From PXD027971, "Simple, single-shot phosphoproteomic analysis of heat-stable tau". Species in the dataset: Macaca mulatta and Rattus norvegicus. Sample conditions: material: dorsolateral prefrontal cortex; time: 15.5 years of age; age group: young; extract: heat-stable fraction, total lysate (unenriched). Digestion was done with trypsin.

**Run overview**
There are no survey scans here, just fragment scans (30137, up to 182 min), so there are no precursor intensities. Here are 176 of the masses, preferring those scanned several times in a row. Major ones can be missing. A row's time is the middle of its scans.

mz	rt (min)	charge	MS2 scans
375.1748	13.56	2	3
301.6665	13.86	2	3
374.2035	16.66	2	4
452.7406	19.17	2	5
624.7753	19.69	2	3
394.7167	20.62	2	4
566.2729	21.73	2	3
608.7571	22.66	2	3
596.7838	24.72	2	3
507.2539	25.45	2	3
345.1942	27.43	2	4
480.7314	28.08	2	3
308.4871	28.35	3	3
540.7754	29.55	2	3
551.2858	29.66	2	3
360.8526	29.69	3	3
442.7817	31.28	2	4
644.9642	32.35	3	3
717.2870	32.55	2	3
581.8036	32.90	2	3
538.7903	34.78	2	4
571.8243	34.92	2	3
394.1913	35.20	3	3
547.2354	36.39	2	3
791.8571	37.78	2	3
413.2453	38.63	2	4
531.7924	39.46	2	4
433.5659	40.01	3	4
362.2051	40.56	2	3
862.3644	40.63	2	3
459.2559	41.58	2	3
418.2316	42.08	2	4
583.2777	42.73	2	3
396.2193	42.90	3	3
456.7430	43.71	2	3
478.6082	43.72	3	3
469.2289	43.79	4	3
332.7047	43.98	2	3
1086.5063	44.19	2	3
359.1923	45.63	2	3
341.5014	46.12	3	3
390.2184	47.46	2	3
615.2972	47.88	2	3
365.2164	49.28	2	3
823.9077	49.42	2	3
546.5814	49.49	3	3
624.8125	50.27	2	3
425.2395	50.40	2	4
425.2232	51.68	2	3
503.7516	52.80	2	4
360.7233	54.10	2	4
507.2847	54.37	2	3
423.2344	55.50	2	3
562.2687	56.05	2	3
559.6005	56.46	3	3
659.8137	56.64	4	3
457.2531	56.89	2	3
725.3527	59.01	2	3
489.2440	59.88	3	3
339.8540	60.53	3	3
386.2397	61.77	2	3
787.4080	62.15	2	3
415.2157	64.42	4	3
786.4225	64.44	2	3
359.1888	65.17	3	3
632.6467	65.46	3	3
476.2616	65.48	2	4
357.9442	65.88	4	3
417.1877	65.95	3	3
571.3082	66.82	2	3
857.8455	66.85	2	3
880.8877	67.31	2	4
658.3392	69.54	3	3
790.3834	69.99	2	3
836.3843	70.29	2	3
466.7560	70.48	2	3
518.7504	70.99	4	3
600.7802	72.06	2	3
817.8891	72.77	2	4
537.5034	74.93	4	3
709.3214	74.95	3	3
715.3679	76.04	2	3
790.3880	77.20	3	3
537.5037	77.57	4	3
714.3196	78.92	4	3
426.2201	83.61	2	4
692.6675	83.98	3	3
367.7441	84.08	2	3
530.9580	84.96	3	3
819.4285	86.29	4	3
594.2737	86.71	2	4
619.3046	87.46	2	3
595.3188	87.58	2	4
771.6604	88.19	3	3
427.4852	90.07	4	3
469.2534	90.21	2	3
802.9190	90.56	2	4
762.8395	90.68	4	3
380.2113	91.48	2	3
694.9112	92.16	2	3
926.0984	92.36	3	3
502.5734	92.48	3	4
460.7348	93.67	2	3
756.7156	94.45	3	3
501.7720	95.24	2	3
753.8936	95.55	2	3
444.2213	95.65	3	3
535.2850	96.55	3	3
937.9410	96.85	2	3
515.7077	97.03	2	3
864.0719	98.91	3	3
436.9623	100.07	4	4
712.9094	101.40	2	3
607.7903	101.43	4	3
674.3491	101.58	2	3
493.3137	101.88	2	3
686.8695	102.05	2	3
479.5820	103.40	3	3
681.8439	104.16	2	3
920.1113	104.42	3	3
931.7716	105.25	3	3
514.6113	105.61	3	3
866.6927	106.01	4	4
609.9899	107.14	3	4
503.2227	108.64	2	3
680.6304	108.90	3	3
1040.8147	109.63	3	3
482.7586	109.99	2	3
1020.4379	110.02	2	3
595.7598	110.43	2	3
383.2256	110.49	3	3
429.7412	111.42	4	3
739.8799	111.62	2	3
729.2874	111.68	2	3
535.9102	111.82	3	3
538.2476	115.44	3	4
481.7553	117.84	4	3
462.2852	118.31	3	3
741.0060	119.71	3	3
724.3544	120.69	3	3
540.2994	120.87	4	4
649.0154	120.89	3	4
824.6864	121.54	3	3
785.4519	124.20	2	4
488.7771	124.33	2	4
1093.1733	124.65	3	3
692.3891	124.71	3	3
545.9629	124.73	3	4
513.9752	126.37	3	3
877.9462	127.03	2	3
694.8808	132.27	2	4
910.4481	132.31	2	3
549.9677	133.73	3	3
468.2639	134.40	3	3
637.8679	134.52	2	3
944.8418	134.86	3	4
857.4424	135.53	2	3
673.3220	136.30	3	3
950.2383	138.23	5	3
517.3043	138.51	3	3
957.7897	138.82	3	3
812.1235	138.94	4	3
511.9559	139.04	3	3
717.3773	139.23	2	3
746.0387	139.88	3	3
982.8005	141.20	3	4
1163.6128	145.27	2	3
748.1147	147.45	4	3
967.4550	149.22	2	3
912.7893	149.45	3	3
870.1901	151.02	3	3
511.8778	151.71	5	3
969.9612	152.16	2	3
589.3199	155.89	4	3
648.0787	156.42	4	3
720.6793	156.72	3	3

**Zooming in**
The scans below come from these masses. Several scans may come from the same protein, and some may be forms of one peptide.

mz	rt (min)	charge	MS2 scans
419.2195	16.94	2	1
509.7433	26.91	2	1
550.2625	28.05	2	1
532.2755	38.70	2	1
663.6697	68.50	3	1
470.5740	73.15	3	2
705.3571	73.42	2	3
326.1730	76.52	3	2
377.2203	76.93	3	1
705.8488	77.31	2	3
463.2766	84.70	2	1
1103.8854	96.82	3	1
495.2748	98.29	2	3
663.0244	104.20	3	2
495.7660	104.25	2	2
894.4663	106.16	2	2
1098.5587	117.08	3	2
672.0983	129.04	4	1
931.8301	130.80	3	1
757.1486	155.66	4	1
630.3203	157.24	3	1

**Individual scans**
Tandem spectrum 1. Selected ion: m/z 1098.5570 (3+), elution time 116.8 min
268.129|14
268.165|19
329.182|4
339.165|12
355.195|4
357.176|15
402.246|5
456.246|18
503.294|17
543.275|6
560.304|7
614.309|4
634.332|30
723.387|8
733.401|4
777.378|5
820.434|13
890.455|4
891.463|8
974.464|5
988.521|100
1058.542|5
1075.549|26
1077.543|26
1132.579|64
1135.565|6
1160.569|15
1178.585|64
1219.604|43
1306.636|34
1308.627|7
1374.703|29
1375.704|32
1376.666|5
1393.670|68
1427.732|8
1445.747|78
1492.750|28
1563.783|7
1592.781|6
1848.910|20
First choice: KLSTTGSSDSITPVAPTSAVSSSGSPASVMTNIR
Match confidence: confident, 99%
Protein: TSC22 domain family protein 1 (TSC22D1, A0A1D5RDM4)
Assignments: internal PVA = 268.165; b7-H2O²⁺ = 329.182; internal PASV = 355.195; internal APTS = 357.176; y3 = 402.246; internal PTSAV = 456.246; y4 = 503.294; internal PTSAVS = 543.275; y5 = 634.332; b15²⁺ = 723.387; y6 = 733.401; y7 = 820.434; y8 = 891.463; y9 = 988.521; y22²⁺ = 1058.542; y10 = 1075.549; b11 = 1077.543; y11 = 1132.579; b12-H2O = 1160.569; b12 = 1178.585; y12 = 1219.604; y13 = 1306.636; b14 = 1374.703; b14+i = 1375.704; y14-NH3 = 1376.666; y14 = 1393.670; b15-H2O = 1427.732; b15 = 1445.747; y15 = 1492.750; y16 = 1563.783; y19 = 1848.910

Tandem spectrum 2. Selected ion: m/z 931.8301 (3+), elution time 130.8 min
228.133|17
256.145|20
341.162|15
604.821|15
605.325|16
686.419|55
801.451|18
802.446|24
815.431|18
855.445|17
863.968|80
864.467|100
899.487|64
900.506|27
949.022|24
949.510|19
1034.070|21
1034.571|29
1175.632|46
First choice: LNSEPWGLVAPPQPVPPTEGRPGIER
Match confidence: probable, 90%
Protein: Ankyrin repeat domain 34A (ANKRD34A, G7MG31)
Assignments: b2 = 228.133; internal PWG = 341.162; y11²⁺ = 604.821; y11²⁺+i = 605.325; y15²⁺ = 815.431; y16-NH3²⁺ = 855.445; y16²⁺ = 863.968; y16²⁺+i = 864.467; y17²⁺ = 899.487; y18²⁺ = 949.022; y20²⁺ = 1034.070; y20²⁺+i = 1034.571; y22²⁺ = 1175.632

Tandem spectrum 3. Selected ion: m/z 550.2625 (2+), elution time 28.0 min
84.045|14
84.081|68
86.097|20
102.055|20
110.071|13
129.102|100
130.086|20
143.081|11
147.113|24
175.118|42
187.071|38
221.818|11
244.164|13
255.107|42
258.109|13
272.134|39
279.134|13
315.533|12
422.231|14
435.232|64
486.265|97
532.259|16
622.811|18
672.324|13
First choice: unknown

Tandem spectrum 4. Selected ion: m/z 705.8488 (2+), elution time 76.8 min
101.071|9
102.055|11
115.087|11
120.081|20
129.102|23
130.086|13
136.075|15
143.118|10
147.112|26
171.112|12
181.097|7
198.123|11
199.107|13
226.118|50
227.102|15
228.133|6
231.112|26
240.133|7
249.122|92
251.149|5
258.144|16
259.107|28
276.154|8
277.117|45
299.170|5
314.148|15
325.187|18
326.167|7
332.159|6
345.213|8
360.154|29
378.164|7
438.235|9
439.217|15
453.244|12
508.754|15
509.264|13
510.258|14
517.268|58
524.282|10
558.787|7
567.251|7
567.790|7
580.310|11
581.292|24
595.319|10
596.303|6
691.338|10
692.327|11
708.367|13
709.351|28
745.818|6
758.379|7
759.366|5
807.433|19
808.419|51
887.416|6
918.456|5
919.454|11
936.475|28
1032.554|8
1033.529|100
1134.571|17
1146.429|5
First choice: EFTPQVQAAYQ(deam)K
Match confidence: confident, 99%
Protein: Hemoglobin subunit beta (HBB, P02026) (or a close relative)
Assignments: Q immonium = 101.071; a1 = 102.055; F immonium = 120.081; y1-H2O = 129.102; y1-NH3 = 130.086; Y immonium = 136.075; y1 = 147.112; internal TP-CO = 171.112; internal TP-H2O = 181.097; internal PQ-CO = 198.123; internal TP = 199.107; internal PQ = 226.118; internal QV = 228.133; a2 = 249.122; y2-H2O = 258.144; b2-H2O = 259.107; y2 = 276.154; b2 = 277.117; internal VQA = 299.170; internal PQV = 325.187; b3-H2O = 360.154; b3 = 378.164; y3 = 439.217; internal PQVQ = 453.244; y9-NH3²⁺ = 508.754; y4 = 510.258; y9²⁺ = 517.268; internal PQVQA = 524.282; y10-H2O²⁺ = 558.787; y10²⁺ = 567.790; y5 = 581.292; internal PQVQAA = 595.319; y6-NH3 = 692.327; y6 = 709.351; y7 = 808.419; y8-NH3 = 919.454; y8 = 936.475; y9 = 1033.529; y10 = 1134.571

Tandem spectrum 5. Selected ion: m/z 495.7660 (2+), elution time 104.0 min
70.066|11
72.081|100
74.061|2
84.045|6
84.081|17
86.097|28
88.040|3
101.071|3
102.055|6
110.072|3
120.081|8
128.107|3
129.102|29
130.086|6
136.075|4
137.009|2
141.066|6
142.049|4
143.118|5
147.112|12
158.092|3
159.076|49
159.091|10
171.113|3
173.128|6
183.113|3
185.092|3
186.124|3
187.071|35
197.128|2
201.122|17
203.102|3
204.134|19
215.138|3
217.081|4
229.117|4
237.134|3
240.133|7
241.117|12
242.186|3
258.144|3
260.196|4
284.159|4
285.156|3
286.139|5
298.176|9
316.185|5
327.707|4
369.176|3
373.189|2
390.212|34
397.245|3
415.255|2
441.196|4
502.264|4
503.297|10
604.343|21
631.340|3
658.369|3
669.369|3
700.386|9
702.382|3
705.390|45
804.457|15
First choice: N(deam)AVTTLWGK
Match confidence: confident, 98%
Protein: Hemoglobin subunit beta (HBB, P02026) (or a close relative)
Assignments: V immonium = 72.081; T immonium = 74.061; K-NH3 immonium = 84.081; L/I immonium = 86.097; a1 = 88.040; y1-H2O = 129.102; y1-NH3 = 130.086; internal AV-CO = 143.118; y1 = 147.112; a2 = 159.076; W immonium = 159.091; internal AV = 171.113; internal VT-CO = 173.128; internal VT-H2O = 183.113; internal TT-H2O = 185.092; y2-H2O = 186.124; b2 = 187.071; internal TL-H2O = 197.128; internal VT = 201.122; internal TT = 203.102; y2 = 204.134; internal TL = 215.138; a3 = 258.144; b3 = 286.139; internal TTL-H2O = 298.176; internal TTL = 316.185; b4-H2O = 369.176; y3-NH3 = 373.189; y3 = 390.212; internal VTTL = 415.255; internal TTLW = 502.264; y4 = 503.297; y5 = 604.343; y6 = 705.390; y7 = 804.457

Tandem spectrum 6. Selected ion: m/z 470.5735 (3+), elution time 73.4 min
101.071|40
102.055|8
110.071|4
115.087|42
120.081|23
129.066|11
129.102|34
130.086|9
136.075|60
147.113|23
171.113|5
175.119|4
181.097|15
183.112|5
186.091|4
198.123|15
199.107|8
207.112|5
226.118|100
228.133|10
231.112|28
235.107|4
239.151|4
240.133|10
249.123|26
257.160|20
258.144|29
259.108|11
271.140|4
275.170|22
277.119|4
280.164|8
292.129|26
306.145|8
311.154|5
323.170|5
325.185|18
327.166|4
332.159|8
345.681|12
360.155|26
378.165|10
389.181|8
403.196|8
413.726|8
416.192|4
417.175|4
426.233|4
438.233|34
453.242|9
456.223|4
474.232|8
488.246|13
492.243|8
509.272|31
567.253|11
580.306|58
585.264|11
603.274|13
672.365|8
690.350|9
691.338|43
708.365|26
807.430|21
Against scan 4, the neutral mass is about 0.98 Da lighter. Recurring here: that scan's b2, b3 and y1. Moved by the same mass: scan 4's y2 to 275.170, y3 to 438.233, y4 to 509.272, y5 to 580.306, y6 to 708.365.
First choice: EFTPQVQAAYQK
Match confidence: confident, 99%
Protein: Hemoglobin subunit beta (HBB, P02026) (or a close relative)
Assignments: Q immonium = 101.071; a1 = 102.055; F immonium = 120.081; y1-H2O = 129.102; y1-NH3 = 130.086; Y immonium = 136.075; y1 = 147.113; internal TP-CO = 171.113; internal TP-H2O = 181.097; internal PQ-CO = 198.123; internal TP = 199.107; internal AY-CO = 207.112; internal PQ = 226.118; internal QV = 228.133; internal AY = 235.107; a2 = 249.123; y2-H2O = 257.160; y2-NH3 = 258.144; b2-H2O = 259.108; internal QAA = 271.140; y2 = 275.170; b2 = 277.119; internal YQ = 292.129; internal AAY = 306.145; internal PQV = 325.185; internal TPQ = 327.166; b3-H2O = 360.155; b3 = 378.165; internal TPQV = 426.233; y3 = 438.233; internal PQVQ = 453.242; internal FTPQ = 474.232; y4-NH3 = 492.243; y4 = 509.272; y5 = 580.306; b5-H2O = 585.264; b5 = 603.274; y6-NH3 = 691.338; y6 = 708.365; y7 = 807.430

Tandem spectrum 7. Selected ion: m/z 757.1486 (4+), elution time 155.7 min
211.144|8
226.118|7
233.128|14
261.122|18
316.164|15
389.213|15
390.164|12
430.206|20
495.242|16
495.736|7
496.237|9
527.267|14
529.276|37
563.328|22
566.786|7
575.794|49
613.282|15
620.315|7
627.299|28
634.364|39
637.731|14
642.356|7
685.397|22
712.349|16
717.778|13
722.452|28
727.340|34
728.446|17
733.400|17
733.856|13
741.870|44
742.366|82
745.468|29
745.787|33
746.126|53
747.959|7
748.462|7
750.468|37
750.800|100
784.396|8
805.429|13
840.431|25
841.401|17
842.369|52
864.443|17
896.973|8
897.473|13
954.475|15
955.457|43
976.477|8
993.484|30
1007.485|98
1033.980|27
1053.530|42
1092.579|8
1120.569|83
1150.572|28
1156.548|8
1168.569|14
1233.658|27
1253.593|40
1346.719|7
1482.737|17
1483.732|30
First choice: HIAQLAGNSDLILPVPAFNVIN(deam)GGSHAGNK
Match confidence: likely, 80%
Competing matches: HIAQLAGNSDLILPVPAFN(deam)VINGGSHAGNK, unlikely, 10%
Protein: phosphopyruvate hydratase (ENO2, F6X1V9)
Assignments (best match): internal LP = 211.144; internal PAF = 316.164; y4 = 389.213; internal PAFN = 430.206; y15³⁺ = 495.242; b10-NH3²⁺ = 495.736; b10-NH3²⁺+i = 496.237; internal PAFNV = 529.276; b5 = 563.328; b6 = 634.364; internal PAFNVI = 642.356; y8 = 727.340; y15-NH3²⁺ = 733.856; y15²⁺ = 742.366; b8 = 805.429; y17²⁺ = 840.431; y9 = 842.369; y18²⁺ = 896.973; y18²⁺+i = 897.473; y10 = 955.457; b10 = 1007.485; a11 = 1092.579; b11 = 1120.569; y12-H2O = 1150.572; y12 = 1168.569; b12 = 1233.658; b13 = 1346.719; y15 = 1483.732

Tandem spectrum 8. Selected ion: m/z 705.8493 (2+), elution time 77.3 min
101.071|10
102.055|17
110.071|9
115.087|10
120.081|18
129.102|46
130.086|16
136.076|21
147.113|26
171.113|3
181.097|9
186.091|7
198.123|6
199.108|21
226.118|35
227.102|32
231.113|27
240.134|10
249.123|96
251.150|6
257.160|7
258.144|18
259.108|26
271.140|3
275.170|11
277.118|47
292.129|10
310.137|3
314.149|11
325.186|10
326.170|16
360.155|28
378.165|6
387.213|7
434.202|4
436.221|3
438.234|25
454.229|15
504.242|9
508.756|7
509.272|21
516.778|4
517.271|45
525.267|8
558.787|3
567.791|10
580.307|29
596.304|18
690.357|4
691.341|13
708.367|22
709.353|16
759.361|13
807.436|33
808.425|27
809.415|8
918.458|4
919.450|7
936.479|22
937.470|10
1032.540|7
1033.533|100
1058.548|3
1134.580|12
Same precursor as scan 4. A modification may sit on another residue here, which would move the fragments between the two sites. The peaks in common include scan 4's b2, b3, y1, y8, y9, y9²⁺, y10 and y10²⁺.
First choice: EFTPQ(deam)VQAAYQK
Match confidence: probable, 90%
Competing matches: EFTPQVQ(deam)AAYQK, unlikely, 5%
Protein: Hemoglobin subunit beta (HBB, P02026) (or a close relative)
Assignments (best match): Q immonium = 101.071; a1 = 102.055; F immonium = 120.081; y1-H2O = 129.102; y1-NH3 = 130.086; Y immonium = 136.076; y1 = 147.113; internal TP-CO = 171.113; internal TP-H2O = 181.097; internal TP = 199.108; internal PQ(deam) = 227.102; a2 = 249.123; y2-H2O = 257.160; y2-NH3 = 258.144; b2-H2O = 259.108; internal QAA = 271.140; y2 = 275.170; b2 = 277.118; internal YQ = 292.129; internal PQ(deam)V = 326.170; b3-H2O = 360.155; b3 = 378.165; internal QAAY = 434.202; y3 = 438.234; internal PQ(deam)VQ = 454.229; y9-NH3²⁺ = 508.756; y4 = 509.272; y9²⁺ = 517.271; internal PQ(deam)VQA = 525.267; y10-H2O²⁺ = 558.787; y10²⁺ = 567.791; y5 = 580.307; internal PQ(deam)VQAA = 596.304; y6-NH3 = 691.341; y6 = 708.367; y7 = 807.436; y8-NH3 = 919.450; y8 = 936.479; y9 = 1033.533; y10 = 1134.580

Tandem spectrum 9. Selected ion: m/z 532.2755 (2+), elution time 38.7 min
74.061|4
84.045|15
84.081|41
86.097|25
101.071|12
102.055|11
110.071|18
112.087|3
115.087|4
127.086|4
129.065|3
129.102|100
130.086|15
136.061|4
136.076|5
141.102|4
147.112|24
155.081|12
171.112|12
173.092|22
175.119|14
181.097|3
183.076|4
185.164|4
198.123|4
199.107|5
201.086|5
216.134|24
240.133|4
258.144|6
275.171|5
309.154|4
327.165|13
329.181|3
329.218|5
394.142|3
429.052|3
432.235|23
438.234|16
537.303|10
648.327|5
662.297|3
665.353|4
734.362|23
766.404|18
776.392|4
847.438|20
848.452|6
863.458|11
First choice: EAPTQVYQK
Match confidence: confident, 99%
Protein: Centrosomal protein of 170 kDa (CEP170, H9G2K0)
Assignments: T immonium = 74.061; E-H2O immonium = 84.045; K-NH3 immonium = 84.081; Q immonium = 101.071; a1 = 102.055; y1-H2O = 129.102; y1-NH3 = 130.086; Y immonium = 136.076; y1 = 147.112; a2 = 173.092; b2-H2O = 183.076; b2 = 201.086; y2-NH3 = 258.144; y2 = 275.171; internal PTQ-H2O = 309.154; internal PTQ = 327.165; internal TQV = 329.181; y7²⁺ = 432.235; y3 = 438.234; y4 = 537.303; y5-NH3 = 648.327; y5 = 665.353; y6 = 766.404; y7 = 863.458

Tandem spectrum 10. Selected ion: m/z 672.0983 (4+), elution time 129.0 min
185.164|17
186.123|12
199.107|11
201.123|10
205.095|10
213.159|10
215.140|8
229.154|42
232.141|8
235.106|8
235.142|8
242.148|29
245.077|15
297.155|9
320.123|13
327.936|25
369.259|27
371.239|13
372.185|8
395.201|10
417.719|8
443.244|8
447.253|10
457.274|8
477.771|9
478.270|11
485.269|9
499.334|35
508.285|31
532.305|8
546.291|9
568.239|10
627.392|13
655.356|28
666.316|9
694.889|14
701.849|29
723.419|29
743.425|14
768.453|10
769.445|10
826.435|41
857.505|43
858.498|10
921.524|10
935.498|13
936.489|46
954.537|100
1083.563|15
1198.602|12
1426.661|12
First choice: no confident match

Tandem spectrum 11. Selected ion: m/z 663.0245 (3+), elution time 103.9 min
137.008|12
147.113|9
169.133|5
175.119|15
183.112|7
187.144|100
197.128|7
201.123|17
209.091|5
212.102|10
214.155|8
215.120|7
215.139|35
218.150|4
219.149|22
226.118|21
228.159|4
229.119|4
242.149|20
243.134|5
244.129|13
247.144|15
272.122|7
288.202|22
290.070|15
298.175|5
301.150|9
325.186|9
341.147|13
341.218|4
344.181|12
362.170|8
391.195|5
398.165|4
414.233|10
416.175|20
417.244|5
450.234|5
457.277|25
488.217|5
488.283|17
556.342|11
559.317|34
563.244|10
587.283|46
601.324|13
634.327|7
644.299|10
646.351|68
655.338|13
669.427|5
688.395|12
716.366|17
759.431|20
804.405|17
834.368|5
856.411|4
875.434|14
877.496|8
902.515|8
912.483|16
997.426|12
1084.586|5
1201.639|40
First choice: TITLEVEPSDTIENVKAK
Match confidence: probable, 90%
Protein: Ubiquitin-ribosomal protein eL40 fusion protein (Uba52, P62986, Rattus norvegicus) (or a close relative)
Assignments: y1 = 147.113; a2 = 187.144; b2-H2O = 197.128; y2-NH3 = 201.123; b2 = 215.139; y2 = 218.150; b3-H2O = 298.175; internal TLE = 344.181; y11²⁺ = 601.324; y6 = 688.395; y11 = 1201.639

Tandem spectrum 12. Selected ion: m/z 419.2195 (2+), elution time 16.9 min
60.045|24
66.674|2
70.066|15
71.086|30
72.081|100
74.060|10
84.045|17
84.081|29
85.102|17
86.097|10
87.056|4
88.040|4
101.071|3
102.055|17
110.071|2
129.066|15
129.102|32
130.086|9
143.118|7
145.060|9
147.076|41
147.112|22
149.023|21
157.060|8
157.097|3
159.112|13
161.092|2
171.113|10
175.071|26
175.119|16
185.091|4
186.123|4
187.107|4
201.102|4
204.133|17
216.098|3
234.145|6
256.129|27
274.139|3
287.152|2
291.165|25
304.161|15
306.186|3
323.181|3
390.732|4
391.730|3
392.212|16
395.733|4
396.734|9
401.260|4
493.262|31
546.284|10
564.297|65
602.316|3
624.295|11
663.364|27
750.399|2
First choice: SSVATTSGK
Match confidence: confident, 99%
Protein: UBA domain-containing protein (EGK_01352, G7MDT8)
Assignments: a1 = 60.045; V immonium = 72.081; T immonium = 74.060; K-NH3 immonium = 84.081; y1-H2O = 129.102; y1-NH3 = 130.086; internal VA-CO = 143.118; internal SG = 145.060; a2 = 147.076; y1 = 147.112; b2-H2O = 157.060; internal VA = 171.113; b2 = 175.071; y2-H2O = 186.123; y2-NH3 = 187.107; y2 = 204.133; b3-H2O = 256.129; b3 = 274.139; y3 = 291.165; y7-H2O²⁺ = 323.181; y4 = 392.212; y5 = 493.262; y6-H2O = 546.284; y6 = 564.297; y7 = 663.364; y8 = 750.399

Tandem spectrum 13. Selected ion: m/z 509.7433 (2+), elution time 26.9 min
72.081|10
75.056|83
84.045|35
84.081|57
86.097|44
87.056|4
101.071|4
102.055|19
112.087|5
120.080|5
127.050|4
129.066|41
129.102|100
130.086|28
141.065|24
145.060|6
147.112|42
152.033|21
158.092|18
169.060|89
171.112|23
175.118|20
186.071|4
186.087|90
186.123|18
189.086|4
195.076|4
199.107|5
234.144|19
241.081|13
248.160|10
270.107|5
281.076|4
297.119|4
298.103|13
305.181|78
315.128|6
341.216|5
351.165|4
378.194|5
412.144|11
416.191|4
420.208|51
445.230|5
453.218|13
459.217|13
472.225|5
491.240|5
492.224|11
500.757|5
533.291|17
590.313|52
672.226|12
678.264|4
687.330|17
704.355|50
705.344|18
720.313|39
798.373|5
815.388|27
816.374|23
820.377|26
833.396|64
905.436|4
First choice: GQENGLDGTK
Match confidence: confident, 99%
Protein: UBA domain-containing protein (EGK_01352, G7MDT8)
Assignments: E-H2O immonium = 84.045; K-NH3 immonium = 84.081; L/I immonium = 86.097; N immonium = 87.056; Q immonium = 101.071; E immonium = 102.055; y1-H2O = 129.102; y1-NH3 = 130.086; y1 = 147.112; a2 = 158.092; b2-NH3 = 169.060; internal GL = 171.112; b2 = 186.087; y2 = 248.160; b3-H2O = 297.119; b3-NH3 = 298.103; y3 = 305.181; b3 = 315.128; b4-NH3 = 412.144; y4 = 420.208; y9-H2O²⁺ = 472.225; y5 = 533.291; y6 = 590.313; y7-NH3 = 687.330; y7 = 704.355; y8-H2O = 815.388; y8-NH3 = 816.374; y8 = 833.396

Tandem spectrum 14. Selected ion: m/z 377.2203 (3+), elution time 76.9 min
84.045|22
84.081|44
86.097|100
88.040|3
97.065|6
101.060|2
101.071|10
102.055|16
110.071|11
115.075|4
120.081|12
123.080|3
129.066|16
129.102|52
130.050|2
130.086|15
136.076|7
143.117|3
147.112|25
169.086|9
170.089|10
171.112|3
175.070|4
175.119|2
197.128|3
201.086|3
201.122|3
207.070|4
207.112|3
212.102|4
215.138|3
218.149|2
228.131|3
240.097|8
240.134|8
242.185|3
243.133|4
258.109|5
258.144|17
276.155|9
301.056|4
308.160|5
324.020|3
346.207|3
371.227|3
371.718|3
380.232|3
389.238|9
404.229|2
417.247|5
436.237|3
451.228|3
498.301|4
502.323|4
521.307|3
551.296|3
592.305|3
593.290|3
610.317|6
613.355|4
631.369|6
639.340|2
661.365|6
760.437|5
First choice: EQIKELIEK
Match confidence: confident, 99%
Protein: TSC22 domain family protein 1 (TSC22D1, A0A1D5RDM4)
Assignments: E-H2O immonium = 84.045; K-NH3 immonium = 84.081; L/I immonium = 86.097; Q immonium = 101.071; a1 = 102.055; y1-H2O = 129.102; y1-NH3 = 130.086; y1 = 147.112; internal EL-CO = 215.138; b2-H2O = 240.097; internal IK = 242.185; internal EL = 243.133; b2 = 258.109; y2-H2O = 258.144; y2 = 276.155; y3-H2O = 371.227; y6-NH3²⁺ = 371.718; y6²⁺ = 380.232; y3 = 389.238; y4 = 502.323; b5-H2O = 610.317; y5-H2O = 613.355; y5 = 631.369

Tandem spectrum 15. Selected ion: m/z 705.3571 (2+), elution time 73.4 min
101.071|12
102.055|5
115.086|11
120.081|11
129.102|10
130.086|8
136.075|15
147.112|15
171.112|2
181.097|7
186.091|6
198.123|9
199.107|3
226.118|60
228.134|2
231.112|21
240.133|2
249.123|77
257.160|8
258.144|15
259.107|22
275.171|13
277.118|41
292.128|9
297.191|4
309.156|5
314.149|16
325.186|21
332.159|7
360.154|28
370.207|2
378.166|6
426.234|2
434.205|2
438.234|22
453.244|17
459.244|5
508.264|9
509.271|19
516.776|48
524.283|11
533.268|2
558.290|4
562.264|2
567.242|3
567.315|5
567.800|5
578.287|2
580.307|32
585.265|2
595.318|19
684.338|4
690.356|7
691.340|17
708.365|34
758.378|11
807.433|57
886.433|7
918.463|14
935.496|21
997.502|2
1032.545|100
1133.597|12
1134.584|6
Same neutral mass as scan 6, in a different charge state and at about the same time. Recurring here: scan 6's b3, y1, y2, y3, y4, y5, y6 and y7.
First choice: EFTPQVQAAYQK
Match confidence: confident, 99%
Protein: Hemoglobin subunit beta (HBB, P02026) (or a close relative)
Assignments: Q immonium = 101.071; a1 = 102.055; F immonium = 120.081; y1-H2O = 129.102; y1-NH3 = 130.086; Y immonium = 136.075; y1 = 147.112; internal TP-CO = 171.112; internal TP-H2O = 181.097; internal PQ-CO = 198.123; internal TP = 199.107; internal PQ = 226.118; internal QV = 228.134; a2 = 249.123; y2-H2O = 257.160; y2-NH3 = 258.144; b2-H2O = 259.107; y2 = 275.171; b2 = 277.118; internal YQ = 292.128; internal PQV = 325.186; b3-H2O = 360.154; internal VQAA = 370.207; b3 = 378.166; internal TPQV = 426.234; internal QAAY = 434.205; y3 = 438.234; internal PQVQ = 453.244; y9-NH3²⁺ = 508.264; y4 = 509.271; y9²⁺ = 516.776; internal PQVQA = 524.283; y10-H2O²⁺ = 558.290; y5 = 580.307; b5-H2O = 585.265; internal PQVQAA = 595.318; b6-H2O = 684.338; y6-NH3 = 691.340; y6 = 708.365; y7 = 807.433; y8-NH3 = 918.463; y8 = 935.496; y9 = 1032.545; y10 = 1133.597

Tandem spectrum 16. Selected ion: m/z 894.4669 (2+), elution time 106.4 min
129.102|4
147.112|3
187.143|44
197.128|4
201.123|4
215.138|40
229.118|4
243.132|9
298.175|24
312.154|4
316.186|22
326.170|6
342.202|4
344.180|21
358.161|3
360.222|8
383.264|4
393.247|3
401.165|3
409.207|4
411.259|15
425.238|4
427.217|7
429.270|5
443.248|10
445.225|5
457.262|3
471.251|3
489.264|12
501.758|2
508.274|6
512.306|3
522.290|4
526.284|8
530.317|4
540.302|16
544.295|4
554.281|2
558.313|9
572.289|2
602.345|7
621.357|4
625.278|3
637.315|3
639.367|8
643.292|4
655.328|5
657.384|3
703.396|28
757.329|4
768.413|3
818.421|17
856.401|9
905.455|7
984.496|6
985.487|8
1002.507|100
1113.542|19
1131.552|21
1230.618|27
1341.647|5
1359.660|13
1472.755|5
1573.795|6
Relative to scan 11, the neutral mass is about 199.13 Da lighter. The peaks in common include that scan's b2 and y1. Shifted by that mass, divided by the ion's charge: scan 11's y6 to 489.264 (y4 here), y11 to 1002.507 (y9 here), y11²⁺ to 501.758 (y9²⁺ here).
First choice: TITLEVEPSDTIENVK
Match confidence: confident, 99%
Protein: Ubiquitin-ribosomal protein eL40 fusion protein (Uba52, P62986, Rattus norvegicus) (or a close relative)
Assignments: y1-H2O = 129.102; y1 = 147.112; a2 = 187.143; b2-H2O = 197.128; internal EV-CO = 201.123; b2 = 215.138; internal EV = 229.118; internal LE = 243.132; b3-H2O = 298.175; b3 = 316.186; internal VEP = 326.170; internal LEV = 342.202; internal TLE = 344.180; internal EVE = 358.161; y3 = 360.222; internal PSDT = 401.165; b4-H2O = 411.259; b4 = 429.270; internal TLEV = 443.248; internal ITLE = 457.262; y4-H2O = 471.251; y4 = 489.264; y9²⁺ = 501.758; a5 = 530.317; b5-H2O = 540.302; b5 = 558.313; y5 = 602.345; b6-H2O = 639.367; internal PSDTIE = 643.292; b6 = 657.384; y6 = 703.396; b7-H2O = 768.413; y7 = 818.421; y8 = 905.455; y9-H2O = 984.496; y9-NH3 = 985.487; y9 = 1002.507; y10-H2O = 1113.542; y10 = 1131.552; y11 = 1230.618; y12-H2O = 1341.647; y12 = 1359.660; y13 = 1472.755; y14 = 1573.795

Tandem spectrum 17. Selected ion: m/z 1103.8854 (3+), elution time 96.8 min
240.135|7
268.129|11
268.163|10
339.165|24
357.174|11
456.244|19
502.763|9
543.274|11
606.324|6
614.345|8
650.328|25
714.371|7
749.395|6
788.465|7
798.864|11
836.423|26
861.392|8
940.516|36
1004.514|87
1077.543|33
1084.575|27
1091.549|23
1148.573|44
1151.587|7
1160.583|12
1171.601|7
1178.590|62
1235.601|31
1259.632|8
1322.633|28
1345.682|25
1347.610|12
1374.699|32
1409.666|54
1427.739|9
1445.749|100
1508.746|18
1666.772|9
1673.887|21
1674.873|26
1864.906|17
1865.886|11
Relative to scan 1, this peptide measures about 15.99 Da heavier. The peaks in common include scan 1's b11, b12, b14 and b15. Shifted by that mass: scan 1's y5 to 650.328, y6 to 749.395, y7 to 836.423, y9 to 1004.514, y10 to 1091.549.
First choice: KLSTTGSSDSITPVAPTSAVSSSGSPASVM(ox)TNIR
Match confidence: probable, 90%
Protein: TSC22 domain family protein 1 (TSC22D1, A0A1D5RDM4)
Assignments: internal PVA = 268.163; internal APTS = 357.174; internal PTSAV = 456.244; y9²⁺ = 502.763; internal PTSAVS = 543.274; y5 = 650.328; b15-H2O²⁺ = 714.371; y6 = 749.395; y7 = 836.423; y9-CH4SO = 940.516; y9 = 1004.514; b11 = 1077.543; y11-CH4SO = 1084.575; y10 = 1091.549; y11 = 1148.573; b12-H2O = 1160.583; y12-CH4SO = 1171.601; b12 = 1178.590; y12 = 1235.601; y13 = 1322.633; b14 = 1374.699; y14 = 1409.666; b15-H2O = 1427.739; b15 = 1445.749; y15 = 1508.746; y19 = 1864.906

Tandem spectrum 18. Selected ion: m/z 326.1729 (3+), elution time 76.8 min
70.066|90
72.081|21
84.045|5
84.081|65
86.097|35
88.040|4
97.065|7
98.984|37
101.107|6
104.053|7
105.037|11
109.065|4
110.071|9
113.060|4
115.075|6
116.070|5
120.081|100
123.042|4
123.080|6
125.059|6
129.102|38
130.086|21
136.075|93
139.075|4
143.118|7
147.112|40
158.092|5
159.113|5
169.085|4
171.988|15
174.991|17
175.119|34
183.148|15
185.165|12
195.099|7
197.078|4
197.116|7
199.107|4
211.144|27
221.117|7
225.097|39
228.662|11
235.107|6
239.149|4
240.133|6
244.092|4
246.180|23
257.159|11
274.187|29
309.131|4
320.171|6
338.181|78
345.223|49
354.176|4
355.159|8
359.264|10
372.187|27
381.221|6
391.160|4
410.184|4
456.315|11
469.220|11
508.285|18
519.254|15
First choice: SHLMYAVR
Match confidence: confident, 99%
Protein: TSC22 domain family protein 1 (TSC22D1, A0A1D5RDM4)
Assignments: V immonium = 72.081; L/I immonium = 86.097; M immonium = 104.053; H immonium = 110.071; Y immonium = 136.075; y1-NH3 = 158.092; y1 = 175.119; b2 = 225.097; y2-NH3 = 257.159; y2 = 274.187; b3 = 338.181; y3 = 345.223; b4 = 469.220; y4 = 508.285

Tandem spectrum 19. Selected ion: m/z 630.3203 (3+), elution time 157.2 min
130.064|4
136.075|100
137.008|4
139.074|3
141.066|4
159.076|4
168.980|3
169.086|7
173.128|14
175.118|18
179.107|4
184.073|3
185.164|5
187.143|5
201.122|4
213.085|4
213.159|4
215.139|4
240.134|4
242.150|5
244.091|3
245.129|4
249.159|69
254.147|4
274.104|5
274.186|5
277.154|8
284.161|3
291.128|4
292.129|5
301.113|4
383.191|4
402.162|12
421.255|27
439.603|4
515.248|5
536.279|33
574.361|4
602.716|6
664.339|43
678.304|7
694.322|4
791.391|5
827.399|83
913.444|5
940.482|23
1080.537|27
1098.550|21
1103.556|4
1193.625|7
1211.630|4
First choice: YITGDQLGTLYQDFVR
Match confidence: confident, 99%
Protein: phosphopyruvate hydratase (ENO2, F6X1V9)
Assignments: Y immonium = 136.075; internal TG-H2O = 141.066; internal TG = 159.076; y1 = 175.118; internal IT-CO = 187.143; internal IT = 215.139; internal QL = 242.150; internal DQ = 244.091; a2 = 249.159; internal TGD = 274.104; y2 = 274.186; b2 = 277.154; internal YQ = 292.129; internal GDQ = 301.113; internal TGDQ = 402.162; y3 = 421.255; y4 = 536.279; y5 = 664.339; b6 = 678.304; b7 = 791.391; y6 = 827.399; y7 = 940.482; y9-H2O = 1080.537; y9 = 1098.550; y10-H2O = 1193.625; y10 = 1211.630

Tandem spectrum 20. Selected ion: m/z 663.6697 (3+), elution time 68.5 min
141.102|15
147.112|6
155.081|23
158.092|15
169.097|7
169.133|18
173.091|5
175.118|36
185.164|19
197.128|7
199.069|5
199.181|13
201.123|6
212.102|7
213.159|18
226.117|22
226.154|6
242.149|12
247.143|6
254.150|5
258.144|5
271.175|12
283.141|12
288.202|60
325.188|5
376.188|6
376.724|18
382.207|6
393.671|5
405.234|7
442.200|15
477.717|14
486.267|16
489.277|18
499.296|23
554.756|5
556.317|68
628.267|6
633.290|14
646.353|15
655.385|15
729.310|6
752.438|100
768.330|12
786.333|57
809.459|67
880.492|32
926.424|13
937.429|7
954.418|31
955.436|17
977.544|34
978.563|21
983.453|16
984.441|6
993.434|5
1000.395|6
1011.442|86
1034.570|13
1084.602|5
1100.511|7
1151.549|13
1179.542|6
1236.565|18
First choice: not identified

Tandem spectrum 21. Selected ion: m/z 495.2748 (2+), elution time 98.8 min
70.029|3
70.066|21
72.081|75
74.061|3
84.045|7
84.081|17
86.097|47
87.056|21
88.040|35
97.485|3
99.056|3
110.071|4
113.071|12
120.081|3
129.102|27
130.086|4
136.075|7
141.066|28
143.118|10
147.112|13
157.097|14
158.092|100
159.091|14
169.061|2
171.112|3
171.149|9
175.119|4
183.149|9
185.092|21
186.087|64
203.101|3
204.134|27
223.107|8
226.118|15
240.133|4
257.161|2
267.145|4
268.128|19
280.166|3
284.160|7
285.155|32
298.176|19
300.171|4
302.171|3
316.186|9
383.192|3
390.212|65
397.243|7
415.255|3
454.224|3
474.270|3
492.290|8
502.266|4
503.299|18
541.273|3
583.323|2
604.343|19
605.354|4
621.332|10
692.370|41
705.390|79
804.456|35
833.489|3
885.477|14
Compared with scan 5, the neutral mass is about 0.98 Da lighter. Recurring here: scan 5's y1, y2, y3, y4, y5, y6 and y7. Moved by the same mass: that scan's b2 to 186.087, b3 to 285.155.
First choice: NAVTTLWGK
Match confidence: confident, 99%
Protein: Hemoglobin subunit beta (HBB, P02026) (or a close relative)
Assignments: V immonium = 72.081; T immonium = 74.061; K-NH3 immonium = 84.081; L/I immonium = 86.097; a1 = 87.056; y1-H2O = 129.102; y1-NH3 = 130.086; internal AV-CO = 143.118; y1 = 147.112; a2 = 158.092; W immonium = 159.091; b2-NH3 = 169.061; internal AV = 171.112; internal TT-H2O = 185.092; b2 = 186.087; internal TT = 203.101; y2 = 204.134; a3 = 257.161; b3-H2O = 267.145; b3-NH3 = 268.128; internal VTT-H2O = 284.160; b3 = 285.155; internal TTL-H2O = 298.176; internal LW = 300.171; internal VTT = 302.171; internal TTL = 316.186; y3 = 390.212; internal VTTL = 415.255; internal TTLW = 502.266; y4 = 503.299; y5 = 604.343; y6 = 705.390; y7 = 804.456

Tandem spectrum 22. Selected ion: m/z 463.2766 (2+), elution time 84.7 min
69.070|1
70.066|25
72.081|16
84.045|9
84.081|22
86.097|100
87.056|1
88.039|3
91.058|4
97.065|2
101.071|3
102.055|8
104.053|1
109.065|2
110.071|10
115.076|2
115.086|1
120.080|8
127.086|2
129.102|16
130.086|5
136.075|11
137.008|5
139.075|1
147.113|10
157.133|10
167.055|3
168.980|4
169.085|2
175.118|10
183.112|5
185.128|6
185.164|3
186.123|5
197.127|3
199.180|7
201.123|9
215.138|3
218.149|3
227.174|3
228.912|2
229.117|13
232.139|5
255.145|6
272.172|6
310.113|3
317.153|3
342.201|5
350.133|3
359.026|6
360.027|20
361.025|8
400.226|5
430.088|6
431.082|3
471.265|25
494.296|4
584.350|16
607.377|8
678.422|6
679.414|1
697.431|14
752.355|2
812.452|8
First choice: IDLLAQPR
Match confidence: confident, 99%
Protein: Centrosomal protein of 170 kDa (CEP170, H9G2K0)
Assignments: P immonium = 70.066; Q-NH3 immonium = 84.045; L/I immonium = 86.097; D immonium = 88.039; Q immonium = 101.071; internal LA-CO = 157.133; y1 = 175.118; internal LA = 185.128; internal LL-CO = 199.180; a2 = 201.123; internal LL = 227.174; b2 = 229.117; y2-NH3 = 255.145; y2 = 272.172; b3 = 342.201; y3 = 400.226; y4 = 471.265; y5 = 584.350; y6 = 697.431; y7 = 812.452

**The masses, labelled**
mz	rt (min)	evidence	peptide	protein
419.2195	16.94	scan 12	SSVATTSGK	UBA domain-containing protein (G7MDT8)
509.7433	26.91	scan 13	GQENGLDGTK	UBA domain-containing protein (G7MDT8)
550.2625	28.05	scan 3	no label	-
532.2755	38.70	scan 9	EAPTQVYQK	CEP170
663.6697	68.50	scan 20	no label	-
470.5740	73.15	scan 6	EFTPQVQAAYQK	HBB (or a close relative)
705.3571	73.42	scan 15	EFTPQVQAAYQK	HBB (or a close relative)
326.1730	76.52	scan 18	SHLMYAVR	TSC22D1
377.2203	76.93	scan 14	EQIKELIEK	TSC22D1
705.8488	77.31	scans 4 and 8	EFTPQVQAAYQ(deam)K	HBB (or a close relative)
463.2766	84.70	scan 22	IDLLAQPR	CEP170
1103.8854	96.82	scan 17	KLSTTGSSDSITPVAPTSAVSSSGSPASVM(ox)TNIR	TSC22D1
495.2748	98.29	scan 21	NAVTTLWGK	HBB (or a close relative)
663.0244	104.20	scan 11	TITLEVEPSDTIENVKAK	Uba52 (or a close relative)
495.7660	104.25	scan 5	N(deam)AVTTLWGK	HBB (or a close relative)
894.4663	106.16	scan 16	TITLEVEPSDTIENVK	Uba52 (or a close relative)
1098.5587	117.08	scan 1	KLSTTGSSDSITPVAPTSAVSSSGSPASVMTNIR	TSC22D1
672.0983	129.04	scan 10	no label	-
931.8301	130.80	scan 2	LNSEPWGLVAPPQPVPPTEGRPGIER	ANKRD34A
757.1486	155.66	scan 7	HIAQLAGNSDLILPVPAFNVIN(deam)GGSHAGNK (site uncertain)	ENO2
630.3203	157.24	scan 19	YITGDQLGTLYQDFVR	ENO2

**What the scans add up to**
- Scans 1, 14, 17 and 18: 3 peptides of TSC22 domain family protein 1 (TSC22D1, A0A1D5RDM4). These scans cover residues 261-294, 986-993 and 1001-1009 of its 1066 residues.
- Scans 4, 5, 6, 8, 15 and 21: 2 peptides of Hemoglobin subunit beta (HBB, P02026). These scans cover residues 9-17 and 121-132 of its 146 residues.
- Scans 7 and 19: 2 peptides of phosphopyruvate hydratase (ENO2, F6X1V9). These scans cover residues 133-162 and 270-285 of its 434 residues.
- Scans 9 and 22: 2 peptides of Centrosomal protein of 170 kDa (CEP170, H9G2K0). These scans cover residues 681-689 and 1147-1154 of its 1594 residues.
- Scans 11 and 16: 2 peptides of Ubiquitin-ribosomal protein eL40 fusion protein (Uba52, P62986, Rattus norvegicus). These scans cover residues 12-29 of its 128 residues. Each could also come from a close relative.
- Scans 12 and 13: 2 peptides of UBA domain-containing protein (EGK_01352, G7MDT8). These scans cover residues 152-161 and 780-788 of its 1089 residues.